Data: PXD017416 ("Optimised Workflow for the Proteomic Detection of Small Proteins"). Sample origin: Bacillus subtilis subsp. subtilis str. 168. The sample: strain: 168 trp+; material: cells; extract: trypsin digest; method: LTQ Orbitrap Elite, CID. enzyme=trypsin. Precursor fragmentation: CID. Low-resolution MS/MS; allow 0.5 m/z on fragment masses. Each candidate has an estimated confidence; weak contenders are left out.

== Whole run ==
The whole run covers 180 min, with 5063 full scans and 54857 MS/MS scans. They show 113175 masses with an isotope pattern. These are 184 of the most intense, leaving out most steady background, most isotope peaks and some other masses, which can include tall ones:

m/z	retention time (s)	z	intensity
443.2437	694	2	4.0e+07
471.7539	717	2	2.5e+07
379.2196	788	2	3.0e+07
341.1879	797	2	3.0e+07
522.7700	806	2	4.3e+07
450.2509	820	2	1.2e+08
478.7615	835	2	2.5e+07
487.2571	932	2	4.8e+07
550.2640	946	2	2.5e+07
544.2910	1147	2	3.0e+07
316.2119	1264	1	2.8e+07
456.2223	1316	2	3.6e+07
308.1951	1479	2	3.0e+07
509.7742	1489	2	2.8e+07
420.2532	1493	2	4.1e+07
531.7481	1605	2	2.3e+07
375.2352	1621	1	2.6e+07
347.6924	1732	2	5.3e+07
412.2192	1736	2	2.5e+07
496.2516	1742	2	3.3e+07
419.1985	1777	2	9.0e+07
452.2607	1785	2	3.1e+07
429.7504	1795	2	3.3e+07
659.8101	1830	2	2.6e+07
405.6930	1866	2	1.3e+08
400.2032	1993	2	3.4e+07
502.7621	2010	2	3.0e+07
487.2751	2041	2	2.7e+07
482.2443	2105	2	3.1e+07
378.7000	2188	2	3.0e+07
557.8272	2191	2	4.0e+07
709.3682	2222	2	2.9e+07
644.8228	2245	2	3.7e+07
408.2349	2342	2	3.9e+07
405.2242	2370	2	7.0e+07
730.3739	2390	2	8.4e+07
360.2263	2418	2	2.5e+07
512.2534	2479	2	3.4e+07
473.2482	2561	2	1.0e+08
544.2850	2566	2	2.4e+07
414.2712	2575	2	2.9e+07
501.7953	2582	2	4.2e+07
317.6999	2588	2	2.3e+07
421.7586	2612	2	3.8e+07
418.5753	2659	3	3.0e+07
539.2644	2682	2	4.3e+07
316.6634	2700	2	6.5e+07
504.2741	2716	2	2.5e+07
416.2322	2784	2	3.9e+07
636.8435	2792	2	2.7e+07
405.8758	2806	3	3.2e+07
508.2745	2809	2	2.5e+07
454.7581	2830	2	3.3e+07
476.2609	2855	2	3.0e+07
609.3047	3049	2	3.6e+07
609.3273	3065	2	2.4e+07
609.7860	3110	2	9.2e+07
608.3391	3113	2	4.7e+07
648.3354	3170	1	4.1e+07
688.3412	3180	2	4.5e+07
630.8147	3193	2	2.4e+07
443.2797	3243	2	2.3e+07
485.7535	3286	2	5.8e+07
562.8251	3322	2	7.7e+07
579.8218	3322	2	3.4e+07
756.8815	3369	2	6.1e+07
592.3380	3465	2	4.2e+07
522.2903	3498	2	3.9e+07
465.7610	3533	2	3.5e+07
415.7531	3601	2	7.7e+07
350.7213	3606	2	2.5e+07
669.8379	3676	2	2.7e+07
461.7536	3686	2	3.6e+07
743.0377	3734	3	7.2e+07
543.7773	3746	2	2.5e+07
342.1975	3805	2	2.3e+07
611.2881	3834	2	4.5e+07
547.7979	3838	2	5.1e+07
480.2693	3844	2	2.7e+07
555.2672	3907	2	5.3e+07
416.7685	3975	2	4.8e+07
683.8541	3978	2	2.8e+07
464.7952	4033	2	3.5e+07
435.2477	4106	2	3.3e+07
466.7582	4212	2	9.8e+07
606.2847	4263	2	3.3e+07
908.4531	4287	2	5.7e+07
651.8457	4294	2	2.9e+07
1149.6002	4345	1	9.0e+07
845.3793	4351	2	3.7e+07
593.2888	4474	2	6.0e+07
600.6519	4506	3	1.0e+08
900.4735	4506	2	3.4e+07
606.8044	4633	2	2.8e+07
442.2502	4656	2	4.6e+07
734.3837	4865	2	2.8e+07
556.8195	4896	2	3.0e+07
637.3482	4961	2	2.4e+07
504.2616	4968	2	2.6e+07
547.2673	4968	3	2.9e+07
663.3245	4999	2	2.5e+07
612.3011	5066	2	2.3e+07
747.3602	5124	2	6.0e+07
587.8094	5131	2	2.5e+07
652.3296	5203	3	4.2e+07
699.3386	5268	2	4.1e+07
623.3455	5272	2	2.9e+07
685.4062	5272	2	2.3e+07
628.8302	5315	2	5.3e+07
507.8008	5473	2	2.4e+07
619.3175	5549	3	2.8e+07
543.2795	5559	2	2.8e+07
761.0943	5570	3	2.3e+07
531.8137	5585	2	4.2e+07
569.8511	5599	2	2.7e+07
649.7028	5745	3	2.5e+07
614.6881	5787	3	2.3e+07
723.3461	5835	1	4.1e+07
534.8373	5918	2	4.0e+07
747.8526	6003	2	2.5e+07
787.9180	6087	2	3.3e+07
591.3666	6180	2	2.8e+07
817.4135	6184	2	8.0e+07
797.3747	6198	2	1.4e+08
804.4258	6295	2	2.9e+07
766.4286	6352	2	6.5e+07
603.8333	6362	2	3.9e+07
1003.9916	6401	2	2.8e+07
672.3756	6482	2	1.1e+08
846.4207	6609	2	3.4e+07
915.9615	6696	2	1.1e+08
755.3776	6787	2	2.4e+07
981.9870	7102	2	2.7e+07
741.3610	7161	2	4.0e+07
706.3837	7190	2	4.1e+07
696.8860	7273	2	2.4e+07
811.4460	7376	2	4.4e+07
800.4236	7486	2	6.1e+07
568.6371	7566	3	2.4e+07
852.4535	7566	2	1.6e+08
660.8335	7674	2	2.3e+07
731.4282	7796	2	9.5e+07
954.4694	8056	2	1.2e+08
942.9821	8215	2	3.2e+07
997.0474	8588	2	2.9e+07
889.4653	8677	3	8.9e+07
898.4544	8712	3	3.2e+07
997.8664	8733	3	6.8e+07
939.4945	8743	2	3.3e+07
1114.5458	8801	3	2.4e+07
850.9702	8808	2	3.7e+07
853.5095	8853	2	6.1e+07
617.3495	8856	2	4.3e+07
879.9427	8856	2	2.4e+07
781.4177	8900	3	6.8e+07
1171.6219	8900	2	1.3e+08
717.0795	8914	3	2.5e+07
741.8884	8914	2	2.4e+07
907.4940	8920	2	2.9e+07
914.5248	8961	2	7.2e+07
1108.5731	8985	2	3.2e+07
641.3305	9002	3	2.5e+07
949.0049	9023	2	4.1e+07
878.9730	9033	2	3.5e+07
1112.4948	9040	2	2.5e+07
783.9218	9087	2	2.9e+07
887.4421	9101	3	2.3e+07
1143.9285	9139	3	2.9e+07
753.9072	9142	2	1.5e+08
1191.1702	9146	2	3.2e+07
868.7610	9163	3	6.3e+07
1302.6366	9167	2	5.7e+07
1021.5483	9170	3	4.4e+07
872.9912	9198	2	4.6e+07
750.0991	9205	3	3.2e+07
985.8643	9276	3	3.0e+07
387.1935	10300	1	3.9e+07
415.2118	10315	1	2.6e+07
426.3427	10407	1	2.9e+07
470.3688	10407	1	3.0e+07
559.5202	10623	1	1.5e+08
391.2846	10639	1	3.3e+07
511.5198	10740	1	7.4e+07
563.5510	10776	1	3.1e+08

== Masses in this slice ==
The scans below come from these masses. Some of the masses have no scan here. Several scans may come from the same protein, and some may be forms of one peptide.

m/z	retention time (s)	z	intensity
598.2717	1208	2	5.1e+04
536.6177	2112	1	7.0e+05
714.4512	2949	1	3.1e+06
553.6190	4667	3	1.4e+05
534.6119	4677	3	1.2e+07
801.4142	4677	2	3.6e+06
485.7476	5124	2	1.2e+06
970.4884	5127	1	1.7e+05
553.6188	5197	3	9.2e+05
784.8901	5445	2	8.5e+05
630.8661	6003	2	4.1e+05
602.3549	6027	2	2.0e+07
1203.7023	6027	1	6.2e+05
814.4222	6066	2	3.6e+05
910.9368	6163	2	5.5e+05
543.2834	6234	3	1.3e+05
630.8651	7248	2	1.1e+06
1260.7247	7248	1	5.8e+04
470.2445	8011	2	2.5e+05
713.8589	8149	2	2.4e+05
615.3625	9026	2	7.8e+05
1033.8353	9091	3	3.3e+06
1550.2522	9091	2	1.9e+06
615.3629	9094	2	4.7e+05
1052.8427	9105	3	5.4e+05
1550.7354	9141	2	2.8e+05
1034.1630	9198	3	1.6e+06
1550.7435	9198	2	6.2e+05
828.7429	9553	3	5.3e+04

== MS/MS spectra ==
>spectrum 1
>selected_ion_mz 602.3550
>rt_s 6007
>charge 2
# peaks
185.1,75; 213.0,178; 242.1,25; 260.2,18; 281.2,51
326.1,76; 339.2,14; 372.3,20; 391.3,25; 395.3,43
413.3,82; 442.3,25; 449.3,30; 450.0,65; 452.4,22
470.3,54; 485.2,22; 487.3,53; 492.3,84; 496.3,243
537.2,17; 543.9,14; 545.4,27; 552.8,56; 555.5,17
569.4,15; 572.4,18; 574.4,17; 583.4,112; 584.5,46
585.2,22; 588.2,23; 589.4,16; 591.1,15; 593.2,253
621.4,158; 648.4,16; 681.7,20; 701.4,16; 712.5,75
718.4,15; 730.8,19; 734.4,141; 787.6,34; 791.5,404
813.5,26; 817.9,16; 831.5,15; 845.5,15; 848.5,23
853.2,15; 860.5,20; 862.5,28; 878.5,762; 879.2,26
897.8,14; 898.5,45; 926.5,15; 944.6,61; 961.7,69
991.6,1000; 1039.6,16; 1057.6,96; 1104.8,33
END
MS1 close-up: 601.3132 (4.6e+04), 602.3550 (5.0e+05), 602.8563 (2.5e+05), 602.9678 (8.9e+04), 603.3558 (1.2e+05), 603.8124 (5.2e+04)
Labelled peaks:
y3 +MIK 391.3
y4 +T 492.3
y5 +E 621.4
y6 +I 734.4
y7 +G 791.5
y8 +S 878.5
y9 +I 991.6
y9(2+) 496.3
y10 +L 1104.8
y10(2+) 552.8
b2 +VL 213.0
b4 +IS 413.3
b5 +G 470.3
b6 +I 583.4
b7 +E 712.5
b8 +T 813.5
b9 +M 944.6
b10 +I 1057.6
y2-H2O 242.1
y8-H2O 860.5
b4-H2O 395.3
b5-H2O 452.4
a2 185.1
a5 442.3
precursor-H2O(2+) 593.2
b6 iso1 584.5
Top hit: VLISGIETMIK (secure, 99%)
From: Immunity protein WapI (wapI, Q07836)

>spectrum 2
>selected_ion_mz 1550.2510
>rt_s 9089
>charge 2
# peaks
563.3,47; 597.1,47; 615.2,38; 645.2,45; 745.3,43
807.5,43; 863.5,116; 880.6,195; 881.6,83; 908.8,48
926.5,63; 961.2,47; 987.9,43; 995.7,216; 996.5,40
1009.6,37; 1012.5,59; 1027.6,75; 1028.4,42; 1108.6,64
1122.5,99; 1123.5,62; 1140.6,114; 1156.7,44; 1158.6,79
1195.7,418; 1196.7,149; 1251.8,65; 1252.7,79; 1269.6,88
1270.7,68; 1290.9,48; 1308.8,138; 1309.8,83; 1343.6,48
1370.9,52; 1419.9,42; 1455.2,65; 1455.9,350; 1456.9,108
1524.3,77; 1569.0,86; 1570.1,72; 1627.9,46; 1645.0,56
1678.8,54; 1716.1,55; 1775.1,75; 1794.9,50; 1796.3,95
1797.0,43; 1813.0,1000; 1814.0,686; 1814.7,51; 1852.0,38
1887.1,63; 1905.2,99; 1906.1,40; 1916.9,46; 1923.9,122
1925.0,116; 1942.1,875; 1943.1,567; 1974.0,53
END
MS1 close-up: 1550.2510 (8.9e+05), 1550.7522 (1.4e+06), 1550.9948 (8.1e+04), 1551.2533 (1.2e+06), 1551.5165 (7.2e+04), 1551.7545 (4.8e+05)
Labelled peaks:
y7 880.6
y8 +D 995.7
y9 +I 1108.6
y10 +S 1195.7
y11 +L 1308.8
y12 +F 1455.9
y13 +L 1569.0
y14 +F 1716.1
y15 +P 1813.0
y16 +E 1942.1
y23(2+) 1343.6
b11 1158.6
b15 1645.0
b17 +FL 1905.2
y7-NH3 863.5
b9-H2O 926.5
b10-H2O 1027.6
b11-H2O 1140.6
b15-NH3 1627.9
b16-NH3 1775.1
b17-H2O 1887.1
y7 iso1 881.6
y8 iso1 996.5
b10-H2O iso1 1028.4
y10 iso1 1196.7
y11 iso1 1309.8
y12 iso1 1456.9
y13 iso1 1570.1
y15 iso1 1814.0
b17 iso1 1906.1
y16 iso1 1943.1
Top hit: GNQDSISLETIEPFLFLSIDQENGNYR (secure, 99%)
From: Immunity protein WapI (wapI, Q07836)

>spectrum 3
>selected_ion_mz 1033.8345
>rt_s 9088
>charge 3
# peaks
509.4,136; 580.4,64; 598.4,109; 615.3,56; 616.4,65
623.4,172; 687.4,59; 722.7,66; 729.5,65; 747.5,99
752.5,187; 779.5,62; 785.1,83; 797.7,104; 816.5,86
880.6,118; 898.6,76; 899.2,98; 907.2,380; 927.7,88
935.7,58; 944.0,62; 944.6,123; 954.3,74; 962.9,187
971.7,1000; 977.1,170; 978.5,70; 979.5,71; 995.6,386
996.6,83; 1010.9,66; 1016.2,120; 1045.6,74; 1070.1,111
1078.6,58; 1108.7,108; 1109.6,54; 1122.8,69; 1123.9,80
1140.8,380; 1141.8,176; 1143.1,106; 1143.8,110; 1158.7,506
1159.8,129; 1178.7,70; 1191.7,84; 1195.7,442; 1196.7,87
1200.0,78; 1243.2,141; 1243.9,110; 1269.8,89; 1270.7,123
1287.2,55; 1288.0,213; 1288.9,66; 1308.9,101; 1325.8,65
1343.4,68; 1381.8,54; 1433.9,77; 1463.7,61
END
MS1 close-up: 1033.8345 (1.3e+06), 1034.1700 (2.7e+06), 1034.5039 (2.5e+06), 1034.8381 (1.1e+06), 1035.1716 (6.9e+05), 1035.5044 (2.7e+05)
The same neutral mass as scan 2, at another charge and at about the same time. Shared peaks include that scan's b11, y7, y8, y9, y10 and y23(2+).
Labelled peaks:
y4 509.4
y5 +N 623.4
y6 +E 752.5
y7 +Q 880.6
y8 +D 995.6
y9 +I 1108.7
y10 +S 1195.7
y13(2+) +LFL 785.1
y15(2+) +PF 907.2
y16(2+) +E 971.7
y18(2+) +TI 1078.6
y19(2+) +E 1143.1
y20(2+) +L 1200.0
y21(2+) +S 1243.2
y23(2+) +SI 1343.4
b9 944.6
b10 +T 1045.6
b11 +I 1158.7
b25(2+) 1381.8
y8-NH3 978.5
y10-NH3 1178.7
b11-H2O 1140.8
b12-H2O 1269.8
b12-NH3 1270.7
b6-NH3 or y10(2+) 598.4
y8 iso1 996.6
y9 iso1 1109.6
b11-H2O iso1 1141.8
b11 iso1 1159.8
y10 iso1 1196.7
Top hit: GNQDSISLETIEPFLFLSIDQENGNYR (secure, 99%)
From: Immunity protein WapI (wapI, Q07836)

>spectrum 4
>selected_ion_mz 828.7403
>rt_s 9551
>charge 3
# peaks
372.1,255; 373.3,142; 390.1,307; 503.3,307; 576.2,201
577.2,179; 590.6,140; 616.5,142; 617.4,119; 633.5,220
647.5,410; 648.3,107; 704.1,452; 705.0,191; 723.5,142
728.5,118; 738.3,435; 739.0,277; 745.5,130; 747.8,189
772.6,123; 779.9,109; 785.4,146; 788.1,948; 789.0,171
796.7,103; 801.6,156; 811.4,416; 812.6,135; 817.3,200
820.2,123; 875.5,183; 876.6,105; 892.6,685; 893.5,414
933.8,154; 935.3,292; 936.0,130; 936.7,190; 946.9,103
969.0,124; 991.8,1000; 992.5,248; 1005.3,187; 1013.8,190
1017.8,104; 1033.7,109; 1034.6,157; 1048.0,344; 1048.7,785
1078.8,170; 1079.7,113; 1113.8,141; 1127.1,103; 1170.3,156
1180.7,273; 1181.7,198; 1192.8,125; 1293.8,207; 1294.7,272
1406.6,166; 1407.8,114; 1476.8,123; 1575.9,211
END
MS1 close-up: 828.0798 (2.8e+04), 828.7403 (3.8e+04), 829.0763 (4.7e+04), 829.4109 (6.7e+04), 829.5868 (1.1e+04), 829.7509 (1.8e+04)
Labelled peaks:
y3 +ENK 390.1
y4 +L 503.3
y5 +L 616.5
y6 +E 745.5
y7 +F 892.6
y9 +SV 1078.8
b7 936.7
b8 +P 1033.7
b9 +F 1180.7
b10 +I 1293.8
b10(2+) 647.5
b11 +L 1406.6
b11(2+) 704.1
b12(2+) +S 747.8
b15(2+) +VFE 935.3
b17(2+) +LL 1048.0
y6-NH3 728.5
y7-NH3 875.5
b12-H2O(2+) 738.3
b13-H2O(2+) 788.1
y8 or b16(2+) 991.8
y7-NH3 iso1 876.6
y7 iso1 893.5
y9 iso1 1079.7
b9 iso1 1181.7
b11 iso1 1407.8
Top hit: (+57.02)-YQELDDDPFILSVFELLENK (outside chance, 25%)
From: Immunity protein WapI (wapI, Q07836), if the peptide is right

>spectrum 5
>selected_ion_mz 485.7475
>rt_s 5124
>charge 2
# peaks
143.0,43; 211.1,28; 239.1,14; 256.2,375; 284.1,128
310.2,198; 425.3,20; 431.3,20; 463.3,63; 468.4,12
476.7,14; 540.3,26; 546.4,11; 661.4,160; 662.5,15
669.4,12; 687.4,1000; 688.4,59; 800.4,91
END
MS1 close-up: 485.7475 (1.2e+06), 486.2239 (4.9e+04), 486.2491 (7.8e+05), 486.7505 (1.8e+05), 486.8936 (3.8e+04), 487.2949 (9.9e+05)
Labelled peaks:
y2 +YK 310.2
y3 +D 425.3
y4 +D 540.3
y5 +F 687.4
y6 +I 800.4
b2 +(+57.02)-II 284.1
b4 +FD 546.4
b5 +D 661.4
a1 143.0
a2 256.2
b5 iso1 662.5
y5 iso1 688.4
Top hit: (+57.02)-IIFDDYK (probable, 85%)
From: Immunity protein WapI (wapI, Q07836)

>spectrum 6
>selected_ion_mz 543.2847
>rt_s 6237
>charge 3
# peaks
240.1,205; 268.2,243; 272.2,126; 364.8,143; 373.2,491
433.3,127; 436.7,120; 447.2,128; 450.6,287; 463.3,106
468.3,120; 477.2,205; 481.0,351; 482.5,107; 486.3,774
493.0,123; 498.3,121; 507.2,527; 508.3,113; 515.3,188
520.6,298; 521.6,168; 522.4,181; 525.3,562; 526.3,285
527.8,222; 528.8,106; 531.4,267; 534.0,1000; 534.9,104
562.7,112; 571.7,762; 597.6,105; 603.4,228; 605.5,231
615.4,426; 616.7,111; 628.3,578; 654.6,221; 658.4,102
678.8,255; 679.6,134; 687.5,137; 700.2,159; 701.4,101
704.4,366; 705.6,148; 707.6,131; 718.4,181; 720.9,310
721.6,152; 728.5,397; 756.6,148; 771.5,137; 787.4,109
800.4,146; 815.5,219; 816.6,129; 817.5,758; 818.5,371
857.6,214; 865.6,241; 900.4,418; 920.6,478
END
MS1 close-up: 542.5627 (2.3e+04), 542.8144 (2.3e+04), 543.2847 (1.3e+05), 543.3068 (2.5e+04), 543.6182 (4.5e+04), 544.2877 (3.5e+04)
Labelled peaks:
y2 +PR 272.2
y3 +T 373.2
y4 +L 486.3
y5 +E 615.4
y6 +L 728.5
y6(2+) 364.8
b2 +(+26.02)-IK 268.2
b4 +DD 498.3
b5 +C(+57.02) 658.4
b7 +IE 900.4
b7(2+) 450.6
b8(2+) +L 507.2
b9(2+) +E 571.7
b10(2+) +L 628.3
b11(2+) +T 678.8
y4-H2O 468.3
Top hit: (+26.02)-IKDDC(+57.02)IELELTPR (favoured, 70%) / (+26.02)-IKDDC(+57.02)LELELTPR (outside chance, 5%)
The sequence fits with Ile and with Leu.
From: Immunity protein WapI (wapI, Q07836), if the peptide is right

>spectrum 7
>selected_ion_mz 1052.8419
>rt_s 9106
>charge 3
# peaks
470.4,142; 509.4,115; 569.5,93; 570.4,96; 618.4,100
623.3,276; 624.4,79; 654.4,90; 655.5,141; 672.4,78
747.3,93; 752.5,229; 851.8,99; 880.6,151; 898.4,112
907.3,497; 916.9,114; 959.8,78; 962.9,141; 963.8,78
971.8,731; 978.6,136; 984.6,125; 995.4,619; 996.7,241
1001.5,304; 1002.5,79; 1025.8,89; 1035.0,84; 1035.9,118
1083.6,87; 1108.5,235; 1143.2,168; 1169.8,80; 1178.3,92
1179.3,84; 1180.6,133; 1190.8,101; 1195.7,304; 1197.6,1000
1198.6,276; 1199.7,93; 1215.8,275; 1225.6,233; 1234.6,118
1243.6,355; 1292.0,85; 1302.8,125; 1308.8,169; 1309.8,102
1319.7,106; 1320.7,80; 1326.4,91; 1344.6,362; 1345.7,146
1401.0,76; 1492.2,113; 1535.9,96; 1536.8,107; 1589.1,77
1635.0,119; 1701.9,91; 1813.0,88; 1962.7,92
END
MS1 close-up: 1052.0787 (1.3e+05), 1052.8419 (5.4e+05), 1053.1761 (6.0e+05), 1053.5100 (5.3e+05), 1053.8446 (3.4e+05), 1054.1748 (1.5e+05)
Labelled peaks:
y4 509.4
y5 +N 623.3
y6 +E 752.5
y7 +Q 880.6
y8 +D 995.4
y9 +I 1108.5
y10 +S 1195.7
y11 +L 1308.8
y15 1813.0
y15(2+) 907.3
y16(2+) +E 971.8
y19(2+) +ETI 1143.2
y21(2+) +SL 1243.6
y24(2+) +DSI 1401.0
b6 672.4
b9 +SLE 1001.5
b11 +TI 1215.8
b12 +E 1344.6
b14 +PF 1589.1
b15 +L 1701.9
b15(2+) 851.8
b26(2+) 1492.2
y8-NH3 978.6
y20-H2O(2+) 1190.8
b6-H2O 654.4
b9-NH3 984.6
b11-H2O 1197.6
y5 iso1 624.4
b9 iso1 1002.5
b11-H2O iso1 1198.6
y11 iso1 1309.8
b12 iso1 1345.7
Top hit: (+57.02)-GNQDSISLETIEPFLFLSIDQENGNYR (outside chance, 35%) / GNQD(+57.02)SISLETIEPFLFLSIDQENGNYR (outside chance, 10%)
Too few site-determining ions to place the modification firmly.
From: Immunity protein WapI (wapI, Q07836), if the peptide is right

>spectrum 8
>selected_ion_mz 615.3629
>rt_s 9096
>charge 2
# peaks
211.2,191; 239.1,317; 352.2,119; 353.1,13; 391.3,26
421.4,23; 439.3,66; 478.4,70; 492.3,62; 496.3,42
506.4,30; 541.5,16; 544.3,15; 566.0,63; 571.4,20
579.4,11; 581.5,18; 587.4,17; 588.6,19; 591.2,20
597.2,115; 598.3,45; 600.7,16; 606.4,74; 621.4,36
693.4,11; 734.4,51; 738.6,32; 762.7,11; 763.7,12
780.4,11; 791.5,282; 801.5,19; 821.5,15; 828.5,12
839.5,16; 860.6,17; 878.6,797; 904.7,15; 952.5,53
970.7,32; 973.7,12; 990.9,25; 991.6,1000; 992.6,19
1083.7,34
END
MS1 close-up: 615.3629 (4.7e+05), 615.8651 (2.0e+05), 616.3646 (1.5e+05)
Compared with scan 1, this peptide measures about 26.02 Da heavier. Shared peaks include scan 1's y3, y4, y5, y6, y7, y8 and y9. Moved by the same mass: that scan's b2 to 239.1, b4 to 439.3, b7 to 738.6, b9 to 970.7, b10 to 1083.7.
Labelled peaks:
y3 +MIK 391.3
y4 +T 492.3
y5 +E 621.4
y6 +I 734.4
y7 +G 791.5
y8 +S 878.6
y9 +I 991.6
b2 +(+26.02)-VL 239.1
b3 +I 352.2
b4 +S 439.3
b7 +GIE 738.6
b9 +TM 970.7
b10 +I 1083.7
b4-H2O 421.4
b5-H2O 478.4
b9-H2O 952.5
a2 211.2
precursor-H2O(2+) 606.4
b3 iso1 353.1
y9 iso1 992.6
Top hit: (+26.02)-VLISGIETMIK (uncertain, 55%)
From: Immunity protein WapI (wapI, Q07836), if the peptide is right

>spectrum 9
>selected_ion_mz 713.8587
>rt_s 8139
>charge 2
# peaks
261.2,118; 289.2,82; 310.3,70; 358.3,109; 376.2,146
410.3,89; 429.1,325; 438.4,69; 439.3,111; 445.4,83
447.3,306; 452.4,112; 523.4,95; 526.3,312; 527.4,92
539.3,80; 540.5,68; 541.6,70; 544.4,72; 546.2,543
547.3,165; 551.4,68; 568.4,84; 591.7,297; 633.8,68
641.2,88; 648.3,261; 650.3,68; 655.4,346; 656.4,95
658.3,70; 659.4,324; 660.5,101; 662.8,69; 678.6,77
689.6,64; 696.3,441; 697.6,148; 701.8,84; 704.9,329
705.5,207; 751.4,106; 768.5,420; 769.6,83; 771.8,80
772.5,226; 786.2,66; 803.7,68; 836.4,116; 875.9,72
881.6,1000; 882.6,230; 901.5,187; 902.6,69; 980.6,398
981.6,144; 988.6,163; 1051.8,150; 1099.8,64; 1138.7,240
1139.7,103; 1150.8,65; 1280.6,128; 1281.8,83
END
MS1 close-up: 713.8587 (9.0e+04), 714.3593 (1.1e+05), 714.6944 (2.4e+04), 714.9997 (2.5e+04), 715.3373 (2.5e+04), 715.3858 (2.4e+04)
Labelled peaks:
y2 +YK 310.3
y3 +E 439.3
y4 +S 526.3
y5 +E 655.4
y6 +L 768.5
y7 +L 881.6
y8 +V 980.6
y9 +A 1051.8
y10 +S 1138.7
b2 +(+26.02)-DF 289.2
b3 +S 376.2
b4 +A 447.3
b5 +V 546.2
b6 +L 659.4
b7 +L 772.5
b8 +E 901.5
b9 +S 988.6
b11 +EY 1280.6
b3-H2O 358.3
a2 261.2
precursor-H2O(2+) 704.9
y4 iso1 527.4
b5 iso1 547.3
y5 iso1 656.4
b6 iso1 660.5
y6 iso1 769.6
y7 iso1 882.6
b8 iso1 902.6
y8 iso1 981.6
y10 iso1 1139.7
Top hit: (+26.02)-DFSAVLLESEYK (probable, 85%)
From: Immunity protein WapI (wapI, Q07836)

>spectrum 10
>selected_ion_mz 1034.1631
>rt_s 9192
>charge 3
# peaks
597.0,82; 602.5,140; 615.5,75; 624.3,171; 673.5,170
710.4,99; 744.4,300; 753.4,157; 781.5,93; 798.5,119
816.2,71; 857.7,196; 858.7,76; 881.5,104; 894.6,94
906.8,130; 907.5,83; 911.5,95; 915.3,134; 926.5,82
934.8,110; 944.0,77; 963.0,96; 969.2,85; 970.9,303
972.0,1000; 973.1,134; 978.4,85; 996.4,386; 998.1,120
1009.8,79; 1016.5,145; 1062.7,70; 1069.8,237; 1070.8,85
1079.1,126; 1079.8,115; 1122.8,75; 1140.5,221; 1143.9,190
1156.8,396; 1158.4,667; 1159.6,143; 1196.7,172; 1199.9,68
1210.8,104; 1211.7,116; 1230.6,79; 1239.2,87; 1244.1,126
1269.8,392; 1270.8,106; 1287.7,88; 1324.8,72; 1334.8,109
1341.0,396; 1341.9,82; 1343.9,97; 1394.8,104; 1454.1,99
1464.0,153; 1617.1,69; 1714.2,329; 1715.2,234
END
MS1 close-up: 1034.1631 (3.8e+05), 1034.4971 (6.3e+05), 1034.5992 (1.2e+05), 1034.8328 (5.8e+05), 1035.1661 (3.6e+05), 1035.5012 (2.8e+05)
Against scan 3, the neutral mass is about 0.99 Da heavier. Shared peaks include scan 3's b11, y15(2+), y16(2+), y18(2+) and y20(2+).
Labelled peaks:
y5 624.3
y6 +E 753.4
y7 +Q 881.5
y8 +D 996.4
y10 +SI 1196.7
y15(2+) 907.5
y16(2+) +E 972.0
y18(2+) +TI 1079.1
y19(2+) +E 1143.9
y20(2+) +L 1199.9
y21(2+) +S 1244.1
y23(2+) +SI 1343.9
b6 615.5
b11 1158.4
b22(2+) 1239.2
b26(2+) 1464.0
y8-H2O 978.4
y23-H2O(2+) 1334.8
b9-H2O 926.5
b11-H2O 1140.5
b17-H2O(2+) 944.0
b12 or b23-H2O(2+) 1287.7
b11 iso1 1159.6
Top hit: GNQDSISLETIEPFLFLSIDQEN(+0.98)GNYR (favoured, 80%) / GNQDSISLETIEPFLFLSIDQENGN(+0.98)YR (outside chance, 15%)
Too few site-determining ions to place the modification firmly.
From: Immunity protein WapI (wapI, Q07836)

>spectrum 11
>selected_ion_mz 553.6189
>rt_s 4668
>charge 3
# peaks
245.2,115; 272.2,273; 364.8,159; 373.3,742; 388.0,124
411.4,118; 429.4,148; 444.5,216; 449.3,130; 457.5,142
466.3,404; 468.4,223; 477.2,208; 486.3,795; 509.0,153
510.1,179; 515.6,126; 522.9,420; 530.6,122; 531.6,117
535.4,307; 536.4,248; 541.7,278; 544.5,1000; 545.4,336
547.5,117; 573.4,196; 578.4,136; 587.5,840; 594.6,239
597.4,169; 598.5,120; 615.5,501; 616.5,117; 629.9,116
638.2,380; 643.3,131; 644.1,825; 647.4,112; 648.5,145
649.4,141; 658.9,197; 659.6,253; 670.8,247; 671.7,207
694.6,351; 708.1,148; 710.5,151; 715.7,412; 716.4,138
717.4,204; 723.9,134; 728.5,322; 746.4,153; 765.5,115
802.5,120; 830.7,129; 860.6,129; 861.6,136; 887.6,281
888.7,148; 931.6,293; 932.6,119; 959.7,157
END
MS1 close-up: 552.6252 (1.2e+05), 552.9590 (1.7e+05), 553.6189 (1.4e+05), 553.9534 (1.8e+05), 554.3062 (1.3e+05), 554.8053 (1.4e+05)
Labelled peaks: nothing assigned
Top hit: none found

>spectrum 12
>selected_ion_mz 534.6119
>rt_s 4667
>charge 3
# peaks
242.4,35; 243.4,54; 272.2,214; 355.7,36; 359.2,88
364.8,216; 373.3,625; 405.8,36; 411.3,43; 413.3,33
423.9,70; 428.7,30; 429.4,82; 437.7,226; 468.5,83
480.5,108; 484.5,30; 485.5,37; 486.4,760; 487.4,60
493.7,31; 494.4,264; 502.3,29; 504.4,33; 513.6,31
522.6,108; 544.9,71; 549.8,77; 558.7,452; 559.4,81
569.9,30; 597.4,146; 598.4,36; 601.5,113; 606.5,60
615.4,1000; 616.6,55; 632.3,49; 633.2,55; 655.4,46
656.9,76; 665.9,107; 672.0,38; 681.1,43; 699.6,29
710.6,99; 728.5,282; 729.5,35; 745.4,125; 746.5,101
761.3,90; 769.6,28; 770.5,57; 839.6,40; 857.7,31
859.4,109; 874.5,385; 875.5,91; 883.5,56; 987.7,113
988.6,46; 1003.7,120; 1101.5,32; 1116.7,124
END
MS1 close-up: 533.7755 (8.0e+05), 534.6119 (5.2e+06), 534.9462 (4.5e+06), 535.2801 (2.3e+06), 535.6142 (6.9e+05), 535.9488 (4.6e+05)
Labelled peaks:
y2 +PR 272.2
y3 +T 373.3
y4 +L 486.4
y5 +E 615.4
y6 +L 728.5
y7 +E 857.7
y11(2+) 681.1
b2 +IK 242.4
b5 +DDC(+57.02) 632.3
b6 +I 745.4
b7 +E 874.5
b7(2+) 437.7
b8 +L 987.7
b8(2+) 494.4
b9 +E 1116.7
b9(2+) 558.7
b11(2+) +LT 665.9
y5-H2O 597.4
b9-H2O(2+) 549.8
y4 iso1 487.4
y5 iso1 616.6
y6 iso1 729.5
b7 iso1 875.5
b8 iso1 988.6
Top hit: IKDDC(+57.02)IELELTPR (probable, 90%) / IKDDC(+57.02)LELELTPR (outside chance, 10%)
The sequence fits with Ile and with Leu.
From: Immunity protein WapI (wapI, Q07836)

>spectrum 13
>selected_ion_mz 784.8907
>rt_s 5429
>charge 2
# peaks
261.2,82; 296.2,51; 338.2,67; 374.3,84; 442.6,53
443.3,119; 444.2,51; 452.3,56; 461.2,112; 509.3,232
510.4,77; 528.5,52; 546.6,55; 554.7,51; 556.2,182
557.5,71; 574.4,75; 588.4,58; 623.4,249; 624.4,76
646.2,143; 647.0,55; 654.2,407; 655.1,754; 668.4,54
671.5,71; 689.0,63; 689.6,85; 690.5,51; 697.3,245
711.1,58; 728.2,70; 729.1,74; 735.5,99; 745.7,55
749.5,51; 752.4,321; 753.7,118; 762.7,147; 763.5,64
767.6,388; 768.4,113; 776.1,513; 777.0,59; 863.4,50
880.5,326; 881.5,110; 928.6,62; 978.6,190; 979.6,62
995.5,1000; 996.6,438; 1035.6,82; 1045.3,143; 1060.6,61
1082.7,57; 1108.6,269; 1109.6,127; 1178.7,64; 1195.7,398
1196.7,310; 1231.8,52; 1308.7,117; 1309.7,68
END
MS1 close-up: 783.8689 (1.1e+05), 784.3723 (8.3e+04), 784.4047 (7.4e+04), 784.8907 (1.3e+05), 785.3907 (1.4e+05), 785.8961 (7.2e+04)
Relative to scan 3, the neutral mass is about 1530.71 Da lighter. Recurring here: that scan's y4, y5, y6, y7, y8, y9 and y10.
Labelled peaks:
y2 +YR 338.2
y3 +N 452.3
y4 +G 509.3
y5 +N 623.4
y6 +E 752.4
y7 +Q 880.5
y8 +D 995.5
y9 +I 1108.6
y9(2+) 554.7
y10 +S 1195.7
y11 +L 1308.7
y11(2+) 655.1
b2 +LF 261.2
b3 +L 374.3
b4 +S 461.2
b5 +I 574.4
b9 1060.6
b11 +GN 1231.8
y7-NH3 863.4
y8-NH3 978.6
y10-NH3 1178.7
b4-H2O 443.3
b6-H2O 671.5
b8-H2O 928.6
precursor-H2O(2+) 776.1
y4 iso1 510.4
y5 iso1 624.4
y7 iso1 881.5
y8-NH3 iso1 979.6
y8 iso1 996.6
y9 iso1 1109.6
y10 iso1 1196.7
y11 iso1 1309.7
Top hit: LFLSIDQENGNYR (secure, 99%)
From: Immunity protein WapI (wapI, Q07836)

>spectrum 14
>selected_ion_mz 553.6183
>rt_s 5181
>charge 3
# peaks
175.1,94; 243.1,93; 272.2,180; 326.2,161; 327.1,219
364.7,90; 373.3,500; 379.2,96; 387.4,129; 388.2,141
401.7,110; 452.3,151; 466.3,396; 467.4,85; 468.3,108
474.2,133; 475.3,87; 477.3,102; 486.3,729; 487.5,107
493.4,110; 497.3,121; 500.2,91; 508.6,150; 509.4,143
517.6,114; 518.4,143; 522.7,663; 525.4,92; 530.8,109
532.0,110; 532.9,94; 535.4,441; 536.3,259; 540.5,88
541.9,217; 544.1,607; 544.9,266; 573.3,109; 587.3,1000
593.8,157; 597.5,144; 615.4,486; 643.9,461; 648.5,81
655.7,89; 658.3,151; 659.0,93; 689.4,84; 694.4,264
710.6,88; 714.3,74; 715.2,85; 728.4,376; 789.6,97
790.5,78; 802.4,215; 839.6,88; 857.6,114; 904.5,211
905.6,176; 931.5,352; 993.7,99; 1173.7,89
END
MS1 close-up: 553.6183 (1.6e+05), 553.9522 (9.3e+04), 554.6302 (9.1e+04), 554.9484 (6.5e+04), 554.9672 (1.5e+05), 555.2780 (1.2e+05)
Against scan 12, the neutral mass is about 57.02 Da heavier. Recurring here: that scan's y2, y3, y4, y5, y6 and y7. Shifted by that mass, divided by the ion's charge: scan 12's b5 to 689.4, b6 to 802.4, b7 to 931.5, b7(2+) to 466.3, b8(2+) to 522.7.
Labelled peaks:
y1 +R 175.1
y2 +P 272.2
y3 +T 373.3
y4 +L 486.3
y5 +E 615.4
y6 +L 728.4
y6(2+) 364.7
y7 +E 857.6
b5 689.4
b6 +I 802.4
b6(2+) 401.7
b7 +E 931.5
b7(2+) 466.3
b8(2+) +L 522.7
b9 +E 1173.7
b9(2+) 587.3
b10(2+) +L 643.9
b11(2+) +T 694.4
y4-H2O 468.3
Top hit: (+57.02)-IKDDC(+57.02)IELELTPR (uncertain, 50%) / IKD(+57.02)DC(+57.02)IELELTPR (outside chance, 5%) / IKDD(+57.02)C(+57.02)IELELTPR (outside chance, 5%)
Too few site-determining ions to place the modification firmly.
From: Immunity protein WapI (wapI, Q07836), if the peptide is right

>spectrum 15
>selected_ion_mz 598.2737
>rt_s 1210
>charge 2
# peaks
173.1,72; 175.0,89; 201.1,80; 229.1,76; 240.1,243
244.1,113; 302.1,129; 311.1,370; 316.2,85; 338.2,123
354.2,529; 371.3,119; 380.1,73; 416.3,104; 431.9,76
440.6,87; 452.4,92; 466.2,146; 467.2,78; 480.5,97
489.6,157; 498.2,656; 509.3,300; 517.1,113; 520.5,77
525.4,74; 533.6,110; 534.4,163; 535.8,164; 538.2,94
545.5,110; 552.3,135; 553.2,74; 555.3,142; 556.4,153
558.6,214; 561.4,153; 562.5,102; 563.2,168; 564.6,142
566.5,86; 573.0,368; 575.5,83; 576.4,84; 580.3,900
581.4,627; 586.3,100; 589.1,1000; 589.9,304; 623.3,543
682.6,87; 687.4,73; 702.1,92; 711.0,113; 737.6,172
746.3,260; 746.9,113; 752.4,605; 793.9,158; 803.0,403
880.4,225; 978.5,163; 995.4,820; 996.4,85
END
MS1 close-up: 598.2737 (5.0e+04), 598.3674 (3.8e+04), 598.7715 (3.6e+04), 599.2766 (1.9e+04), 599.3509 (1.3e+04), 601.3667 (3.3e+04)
Against scan 13, this peptide measures about 373.23 Da lighter. Recurring here: that scan's y2, y3, y4, y5, y6, y7 and y8. Shifted by that mass: scan 13's b5 to 201.1 (b2 here), b9 to 687.4 (b6 here).
Labelled peaks:
y1 +R 175.0
y2 +Y 338.2
y3 +N 452.4
y4 +G 509.3
y5 +N 623.3
y6 +E 752.4
y7 +Q 880.4
y8 +D 995.4
y8(2+) 498.2
b2 +SI 201.1
b3 +D 316.2
b6 +QEN 687.4
y7-H2O(2+) 431.9
b5-H2O 555.3
a2 173.1
a4 416.3
precursor-H2O(2+) 589.1
y8 iso1 996.4
Top hit: SIDQENGNYR (secure, 99%)
From: Immunity protein WapI (wapI, Q07836)

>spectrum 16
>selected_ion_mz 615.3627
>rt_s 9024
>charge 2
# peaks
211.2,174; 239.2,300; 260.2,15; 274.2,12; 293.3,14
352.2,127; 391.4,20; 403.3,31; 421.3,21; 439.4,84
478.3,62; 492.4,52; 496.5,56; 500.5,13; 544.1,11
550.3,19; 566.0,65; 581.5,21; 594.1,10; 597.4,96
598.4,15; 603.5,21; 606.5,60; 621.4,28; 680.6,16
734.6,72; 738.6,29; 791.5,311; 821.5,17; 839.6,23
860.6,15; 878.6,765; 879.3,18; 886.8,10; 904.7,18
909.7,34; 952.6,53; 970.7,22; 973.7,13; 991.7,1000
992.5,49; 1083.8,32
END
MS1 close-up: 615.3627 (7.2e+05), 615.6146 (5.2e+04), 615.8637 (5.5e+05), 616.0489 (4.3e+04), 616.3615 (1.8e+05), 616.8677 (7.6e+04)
Against scan 1, this peptide measures about 26.02 Da heavier. The peaks in common include scan 1's y3, y4, y5, y6, y7, y8 and y9. Moved by the same mass: that scan's b2 to 239.2, b4 to 439.4, b7 to 738.6, b8 to 839.6, b9 to 970.7.
Labelled peaks:
y3 +MIK 391.4
y4 +T 492.4
y5 +E 621.4
y6 +I 734.6
y7 +G 791.5
y8 +S 878.6
y9 +I 991.7
b2 +(+26.02)-VL 239.2
b3 +I 352.2
b4 +S 439.4
b7 +GIE 738.6
b8 +T 839.6
b9 +M 970.7
b10 +I 1083.8
y5-H2O 603.5
y8-H2O 860.6
b4-H2O 421.3
b5-H2O 478.3
b8-H2O 821.5
b9-H2O 952.6
a2 211.2
a6 581.5
precursor-H2O(2+) 606.5
y9 iso1 992.5
Top hit: (+26.02)-VLISGIETMIK (favoured, 70%)
From: Immunity protein WapI (wapI, Q07836), if the peptide is right

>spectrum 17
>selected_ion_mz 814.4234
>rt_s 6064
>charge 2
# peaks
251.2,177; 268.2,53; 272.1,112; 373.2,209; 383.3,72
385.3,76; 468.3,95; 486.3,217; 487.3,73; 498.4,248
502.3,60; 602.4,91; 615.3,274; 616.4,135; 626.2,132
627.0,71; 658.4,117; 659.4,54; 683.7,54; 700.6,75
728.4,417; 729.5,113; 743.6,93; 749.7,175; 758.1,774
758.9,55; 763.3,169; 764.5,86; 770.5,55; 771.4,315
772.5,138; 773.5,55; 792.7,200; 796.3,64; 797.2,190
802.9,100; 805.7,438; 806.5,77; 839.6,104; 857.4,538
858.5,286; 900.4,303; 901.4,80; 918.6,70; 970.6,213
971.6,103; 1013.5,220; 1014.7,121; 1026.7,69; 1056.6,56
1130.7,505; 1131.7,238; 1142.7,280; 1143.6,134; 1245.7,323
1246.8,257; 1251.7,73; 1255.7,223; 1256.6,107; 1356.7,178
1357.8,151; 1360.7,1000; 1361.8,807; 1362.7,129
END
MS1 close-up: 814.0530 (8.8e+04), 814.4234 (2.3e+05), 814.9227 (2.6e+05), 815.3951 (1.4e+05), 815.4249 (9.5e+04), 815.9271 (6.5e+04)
Compared with scan 12, this peptide measures about 26.02 Da heavier. The peaks in common include scan 12's y2, y3, y4, y5, y6 and y7. Shifted by that mass: that scan's b2 to 268.2, b5 to 658.4, b6 to 771.4, b7 to 900.4, b8 to 1013.5.
Labelled peaks:
y2 +PR 272.1
y3 +T 373.2
y4 +L 486.3
y5 +E 615.3
y6 +L 728.4
y7 +E 857.4
y8 +I 970.6
y9 +C(+57.02) 1130.7
y10 +D 1245.7
y11 +D 1360.7
b2 +(+26.02)-IK 268.2
b3 +D 383.3
b4 +D 498.4
b5 +C(+57.02) 658.4
b6 +I 771.4
b7 +E 900.4
b8 +L 1013.5
b9 +E 1142.7
b10 +L 1255.7
b11 +T 1356.7
y4-H2O 468.3
b2-NH3 251.2
precursor-H2O(2+) 805.7
y4 iso1 487.3
y5 iso1 616.4
b5 iso1 659.4
y6 iso1 729.5
b6 iso1 772.5
y7 iso1 858.5
b7 iso1 901.4
y8 iso1 971.6
b8 iso1 1014.7
y9 iso1 1131.7
b9 iso1 1143.6
y10 iso1 1246.8
b10 iso1 1256.6
b11 iso1 1357.8
y11 iso1 1361.8
Top hit: (+26.02)-IKDDC(+57.02)IELELTPR (favoured, 65%) / (+26.02)-IKDDC(+57.02)LELELTPR (outside chance, 5%)
The sequence fits with Ile and with Leu.
From: Immunity protein WapI (wapI, Q07836), if the peptide is right

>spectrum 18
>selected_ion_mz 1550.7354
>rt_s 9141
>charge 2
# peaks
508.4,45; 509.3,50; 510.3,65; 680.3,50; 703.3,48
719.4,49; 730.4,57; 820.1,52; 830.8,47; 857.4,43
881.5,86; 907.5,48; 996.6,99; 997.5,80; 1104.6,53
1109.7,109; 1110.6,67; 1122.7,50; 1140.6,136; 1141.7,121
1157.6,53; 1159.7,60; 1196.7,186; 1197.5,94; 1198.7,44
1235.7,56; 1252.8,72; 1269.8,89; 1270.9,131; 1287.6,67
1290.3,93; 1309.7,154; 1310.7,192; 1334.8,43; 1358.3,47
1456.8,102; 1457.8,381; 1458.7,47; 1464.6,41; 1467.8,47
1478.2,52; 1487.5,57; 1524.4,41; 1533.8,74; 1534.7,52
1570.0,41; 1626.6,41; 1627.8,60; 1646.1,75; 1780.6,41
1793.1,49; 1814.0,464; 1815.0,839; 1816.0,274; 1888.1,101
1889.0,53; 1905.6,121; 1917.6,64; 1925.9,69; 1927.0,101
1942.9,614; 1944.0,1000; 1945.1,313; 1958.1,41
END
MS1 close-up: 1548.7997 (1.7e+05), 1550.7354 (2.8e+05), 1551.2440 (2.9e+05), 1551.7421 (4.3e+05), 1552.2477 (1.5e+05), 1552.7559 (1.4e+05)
Labelled peaks:
y4 509.3
y7 +QEN(+0.98) 881.5
y8 +D 996.6
y9 +I 1109.7
y10 +S 1196.7
y11 +L 1309.7
y12 +F 1456.8
y13 +L 1570.0
y15 +PF 1814.0
y15(2+) 907.5
y16 +E 1942.9
b12 1287.6
y16-NH3 1925.9
b11-H2O 1140.6
b12-H2O 1269.8
b12-NH3 1270.9
b15-NH3 1627.8
b17-NH3 1888.1
y9 iso1 1110.6
b17-NH3 iso1 1889.0
y16-NH3 iso1 1927.0
Top hit: GNQDSISLETIEPFLFLSIDQEN(+0.98)GNYR (favoured, 75%) / GNQDSISLETIEPFLFLSIDQENGN(+0.98)YR (outside chance, 10%)
Too few site-determining ions to place the modification firmly.
From: Immunity protein WapI (wapI, Q07836)

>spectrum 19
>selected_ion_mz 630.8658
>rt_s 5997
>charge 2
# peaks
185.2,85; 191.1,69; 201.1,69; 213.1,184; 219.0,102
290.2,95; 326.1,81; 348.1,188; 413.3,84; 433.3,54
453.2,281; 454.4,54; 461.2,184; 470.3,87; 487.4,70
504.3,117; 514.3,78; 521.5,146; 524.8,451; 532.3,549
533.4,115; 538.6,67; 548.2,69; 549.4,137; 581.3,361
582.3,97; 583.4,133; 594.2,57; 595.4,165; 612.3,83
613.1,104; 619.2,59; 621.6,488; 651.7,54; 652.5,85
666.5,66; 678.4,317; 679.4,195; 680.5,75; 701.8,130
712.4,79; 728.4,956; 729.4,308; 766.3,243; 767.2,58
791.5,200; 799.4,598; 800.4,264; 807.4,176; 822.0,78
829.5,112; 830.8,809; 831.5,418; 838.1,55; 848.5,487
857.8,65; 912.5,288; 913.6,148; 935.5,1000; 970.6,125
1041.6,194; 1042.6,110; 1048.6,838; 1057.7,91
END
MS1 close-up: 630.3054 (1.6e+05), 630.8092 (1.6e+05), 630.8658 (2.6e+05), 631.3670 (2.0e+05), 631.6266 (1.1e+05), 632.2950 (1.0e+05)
Compared with scan 1, the neutral mass is about 57.02 Da heavier. Recurring here: scan 1's b2, b4, b5, b6 and b7. Shifted by that mass: that scan's y4 to 549.4, y5 to 678.4, y6 to 791.5, y7 to 848.5, y8 to 935.5.
Labelled peaks:
y4 549.4
y5 +E 678.4
y6 +I 791.5
y7 +G 848.5
y8 +S 935.5
y9 +I 1048.6
y9(2+) 524.8
y10(2+) +L 581.3
b2 +VL 213.1
b4 +IS 413.3
b5 +G 470.3
b6 +I 583.4
b7 +E 712.4
y4-NH3 532.3
a2 185.2
precursor-H2O(2+) 621.6
y4-NH3 iso1 533.4
Top hit: VLISGIETM(+57.02)IK (uncertain, 55%) / VLISGIETMIK(+57.02) (outside chance, 15%)
Too few site-determining ions to place the modification firmly.
From: Immunity protein WapI (wapI, Q07836), if the peptide is right

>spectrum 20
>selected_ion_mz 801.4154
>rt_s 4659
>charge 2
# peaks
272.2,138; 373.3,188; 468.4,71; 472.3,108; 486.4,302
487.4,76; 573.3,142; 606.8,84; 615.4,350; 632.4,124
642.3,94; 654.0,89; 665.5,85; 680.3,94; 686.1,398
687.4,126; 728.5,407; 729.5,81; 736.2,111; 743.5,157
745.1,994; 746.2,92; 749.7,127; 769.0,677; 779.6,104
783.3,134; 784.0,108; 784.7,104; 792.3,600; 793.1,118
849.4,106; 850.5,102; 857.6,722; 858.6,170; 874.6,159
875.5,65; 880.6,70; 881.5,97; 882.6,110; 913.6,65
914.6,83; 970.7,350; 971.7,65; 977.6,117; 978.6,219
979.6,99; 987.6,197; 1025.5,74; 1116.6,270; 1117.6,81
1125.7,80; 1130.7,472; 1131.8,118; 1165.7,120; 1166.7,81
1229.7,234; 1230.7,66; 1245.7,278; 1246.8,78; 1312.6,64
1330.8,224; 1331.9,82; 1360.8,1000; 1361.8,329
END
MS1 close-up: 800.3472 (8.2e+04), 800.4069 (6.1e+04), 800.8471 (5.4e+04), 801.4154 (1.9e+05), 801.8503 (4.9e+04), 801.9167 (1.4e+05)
Same neutral mass as scan 12, at another charge and at about the same time. Shared peaks include that scan's b8, b9, y2, y3, y4, y5, y6 and y7.
Labelled peaks:
y2 +PR 272.2
y3 +T 373.3
y4 +L 486.4
y5 +E 615.4
y6 +L 728.5
y7 +E 857.6
y8 +I 970.7
y9 +C(+57.02) 1130.7
y10 +D 1245.7
y11 +D 1360.8
y12(2+) +K 745.1
b4 472.3
b5 +C(+57.02) 632.4
b7 +IE 874.6
b8 +L 987.6
b9 +E 1116.6
b10 +L 1229.7
b11 +T 1330.8
y4-H2O 468.4
precursor-H2O(2+) 792.3
y4 iso1 487.4
y6 iso1 729.5
y7 iso1 858.6
b7 iso1 875.5
y8 iso1 971.7
b9 iso1 1117.6
y9 iso1 1131.8
b10 iso1 1230.7
y10 iso1 1246.8
b11 iso1 1331.9
y11 iso1 1361.8
Top hit: IKDDC(+57.02)IELELTPR (probable, 90%) / IKDDC(+57.02)LELELTPR (outside chance, 10%)
The sequence fits with Ile and with Leu.
From: Immunity protein WapI (wapI, Q07836)

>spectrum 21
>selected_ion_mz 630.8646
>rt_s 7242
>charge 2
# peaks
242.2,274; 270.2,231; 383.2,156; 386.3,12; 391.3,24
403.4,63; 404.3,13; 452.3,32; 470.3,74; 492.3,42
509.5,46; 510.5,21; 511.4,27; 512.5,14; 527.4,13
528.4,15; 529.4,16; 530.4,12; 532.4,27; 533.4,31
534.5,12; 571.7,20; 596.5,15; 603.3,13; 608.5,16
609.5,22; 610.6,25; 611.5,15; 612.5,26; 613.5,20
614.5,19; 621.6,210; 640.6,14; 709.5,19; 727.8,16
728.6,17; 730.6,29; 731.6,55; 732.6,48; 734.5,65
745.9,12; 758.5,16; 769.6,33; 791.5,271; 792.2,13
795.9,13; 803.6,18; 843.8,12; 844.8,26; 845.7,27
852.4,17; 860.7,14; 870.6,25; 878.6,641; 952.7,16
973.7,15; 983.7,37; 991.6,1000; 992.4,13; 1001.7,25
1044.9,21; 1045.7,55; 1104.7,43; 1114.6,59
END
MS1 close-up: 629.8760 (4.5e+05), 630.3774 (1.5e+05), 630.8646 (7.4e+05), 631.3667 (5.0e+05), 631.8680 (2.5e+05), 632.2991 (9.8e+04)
Relative to scan 1, the neutral mass is about 57.02 Da heavier. Shared peaks include scan 1's y3, y4, y5, y6, y7, y8, y9 and y10. Moved by the same mass: scan 1's b2 to 270.2, b4 to 470.3, b7 to 769.6, b8 to 870.6, b9 to 1001.7.
Labelled peaks:
y3 +MIK 391.3
y4 +T 492.3
y5 +E 621.6
y6 +I 734.5
y7 +G 791.5
y8 +S 878.6
y9 +I 991.6
y10 +L 1104.7
b2 +(+57.02)-VL 270.2
b3 +I 383.2
b4 +S 470.3
b7 +GIE 769.6
b8 +T 870.6
b9 +M 1001.7
b10 +I 1114.6
b4-H2O 452.3
b5-H2O 509.5
b9-H2O 983.7
a6 612.5
a2 or y2-H2O 242.2
b5-H2O iso1 510.5
Top hit: (+57.02)-VLISGIETMIK (probable, 85%)
From: Immunity protein WapI (wapI, Q07836)

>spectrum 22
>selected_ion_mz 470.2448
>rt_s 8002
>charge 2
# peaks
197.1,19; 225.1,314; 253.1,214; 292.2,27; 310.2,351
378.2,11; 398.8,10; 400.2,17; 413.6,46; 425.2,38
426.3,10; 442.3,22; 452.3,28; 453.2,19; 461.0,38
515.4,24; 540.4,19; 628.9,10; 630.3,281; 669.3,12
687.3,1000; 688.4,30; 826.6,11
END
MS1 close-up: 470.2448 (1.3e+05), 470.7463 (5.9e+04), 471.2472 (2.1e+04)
Labelled peaks: nothing assigned
Top hit: unassigned

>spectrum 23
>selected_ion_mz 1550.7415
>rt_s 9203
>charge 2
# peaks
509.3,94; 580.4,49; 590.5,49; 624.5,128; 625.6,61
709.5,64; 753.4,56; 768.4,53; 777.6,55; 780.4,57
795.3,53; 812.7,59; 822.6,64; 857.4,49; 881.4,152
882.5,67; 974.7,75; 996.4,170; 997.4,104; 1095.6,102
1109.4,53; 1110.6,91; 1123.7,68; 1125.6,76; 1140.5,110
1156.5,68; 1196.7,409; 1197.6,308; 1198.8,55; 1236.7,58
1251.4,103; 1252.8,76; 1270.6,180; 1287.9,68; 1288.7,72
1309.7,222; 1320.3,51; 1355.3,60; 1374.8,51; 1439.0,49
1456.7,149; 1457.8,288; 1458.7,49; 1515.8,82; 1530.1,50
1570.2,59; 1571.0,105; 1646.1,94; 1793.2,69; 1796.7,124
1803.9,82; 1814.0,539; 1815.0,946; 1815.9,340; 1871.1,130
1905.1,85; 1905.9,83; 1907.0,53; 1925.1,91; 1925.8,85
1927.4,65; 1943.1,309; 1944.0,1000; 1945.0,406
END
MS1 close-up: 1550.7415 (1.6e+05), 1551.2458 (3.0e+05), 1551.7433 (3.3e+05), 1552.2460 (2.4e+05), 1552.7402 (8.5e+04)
Labelled peaks:
y4 509.3
y5 +N(+0.98) 624.5
y6 +E 753.4
y7 +Q 881.4
y8 +D 996.4
y9 +I 1109.4
y10 +S 1196.7
y11 +L 1309.7
y12 +F 1456.7
y15 +PFL 1814.0
y16 +E 1943.1
b12 1287.9
b17 1905.1
y16-H2O 1925.1
y16-NH3 1925.8
b11-H2O 1140.5
b12-NH3 1270.6
y5 iso1 625.6
y7 iso1 882.5
y8 iso1 997.4
y10 iso1 1197.6
Top hit: GNQDSISLETIEPFLFLSIDQEN(+0.98)GNYR (probable, 85%)
From: Immunity protein WapI (wapI, Q07836)

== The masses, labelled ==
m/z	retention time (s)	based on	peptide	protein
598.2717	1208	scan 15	SIDQENGNYR	wapI
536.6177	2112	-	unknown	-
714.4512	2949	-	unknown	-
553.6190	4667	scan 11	unknown	-
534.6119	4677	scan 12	IKDDC(+57.02)IELELTPR	wapI
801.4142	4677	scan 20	IKDDC(+57.02)IELELTPR	wapI
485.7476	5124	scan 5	(+57.02)-IIFDDYK	wapI
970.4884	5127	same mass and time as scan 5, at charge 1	(+57.02)-IIFDDYK	wapI
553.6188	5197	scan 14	(+57.02)-IKDDC(+57.02)IELELTPR (uncertain)	wapI, if the peptide is right
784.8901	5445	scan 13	LFLSIDQENGNYR	wapI
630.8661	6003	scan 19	VLISGIETM(+57.02)IK (uncertain)	wapI, if the peptide is right
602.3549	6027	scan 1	VLISGIETMIK	wapI
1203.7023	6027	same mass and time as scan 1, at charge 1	VLISGIETMIK	wapI
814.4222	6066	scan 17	(+26.02)-IKDDC(+57.02)IELELTPR (uncertain)	wapI, if the peptide is right
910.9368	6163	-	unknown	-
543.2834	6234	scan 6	(+26.02)-IKDDC(+57.02)IELELTPR (uncertain)	wapI, if the peptide is right
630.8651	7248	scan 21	(+57.02)-VLISGIETMIK	wapI
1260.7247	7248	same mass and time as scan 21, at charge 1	(+57.02)-VLISGIETMIK	wapI
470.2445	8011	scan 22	unknown	-
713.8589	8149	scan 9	(+26.02)-DFSAVLLESEYK	wapI
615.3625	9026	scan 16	(+26.02)-VLISGIETMIK (uncertain)	wapI, if the peptide is right
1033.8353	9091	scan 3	GNQDSISLETIEPFLFLSIDQENGNYR	wapI
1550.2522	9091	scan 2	GNQDSISLETIEPFLFLSIDQENGNYR	wapI
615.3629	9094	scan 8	(+26.02)-VLISGIETMIK (uncertain)	wapI, if the peptide is right
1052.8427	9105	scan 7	(+57.02)-GNQDSISLETIEPFLFLSIDQENGNYR (only a guess)	wapI, if the peptide is right
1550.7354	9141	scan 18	GNQDSISLETIEPFLFLSIDQEN(+0.98)GNYR (site uncertain)	wapI
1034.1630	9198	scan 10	GNQDSISLETIEPFLFLSIDQEN(+0.98)GNYR (site uncertain)	wapI
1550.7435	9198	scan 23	GNQDSISLETIEPFLFLSIDQEN(+0.98)GNYR	wapI
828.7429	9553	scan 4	(+57.02)-YQELDDDPFILSVFELLENK (only a guess)	wapI, if the peptide is right

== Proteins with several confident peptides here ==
- Scans 1, 2, 3, 5, 9, 10, 12, 13, 15, 18, 20, 21 and 23: 7 peptides of Immunity protein WapI (wapI, Q07836). These scans cover residues 4-16, 43-92 and 97-103 of its 142 residues. Scans 4, 6, 7, 8, 14, 16, 17 and 19 may belong here too.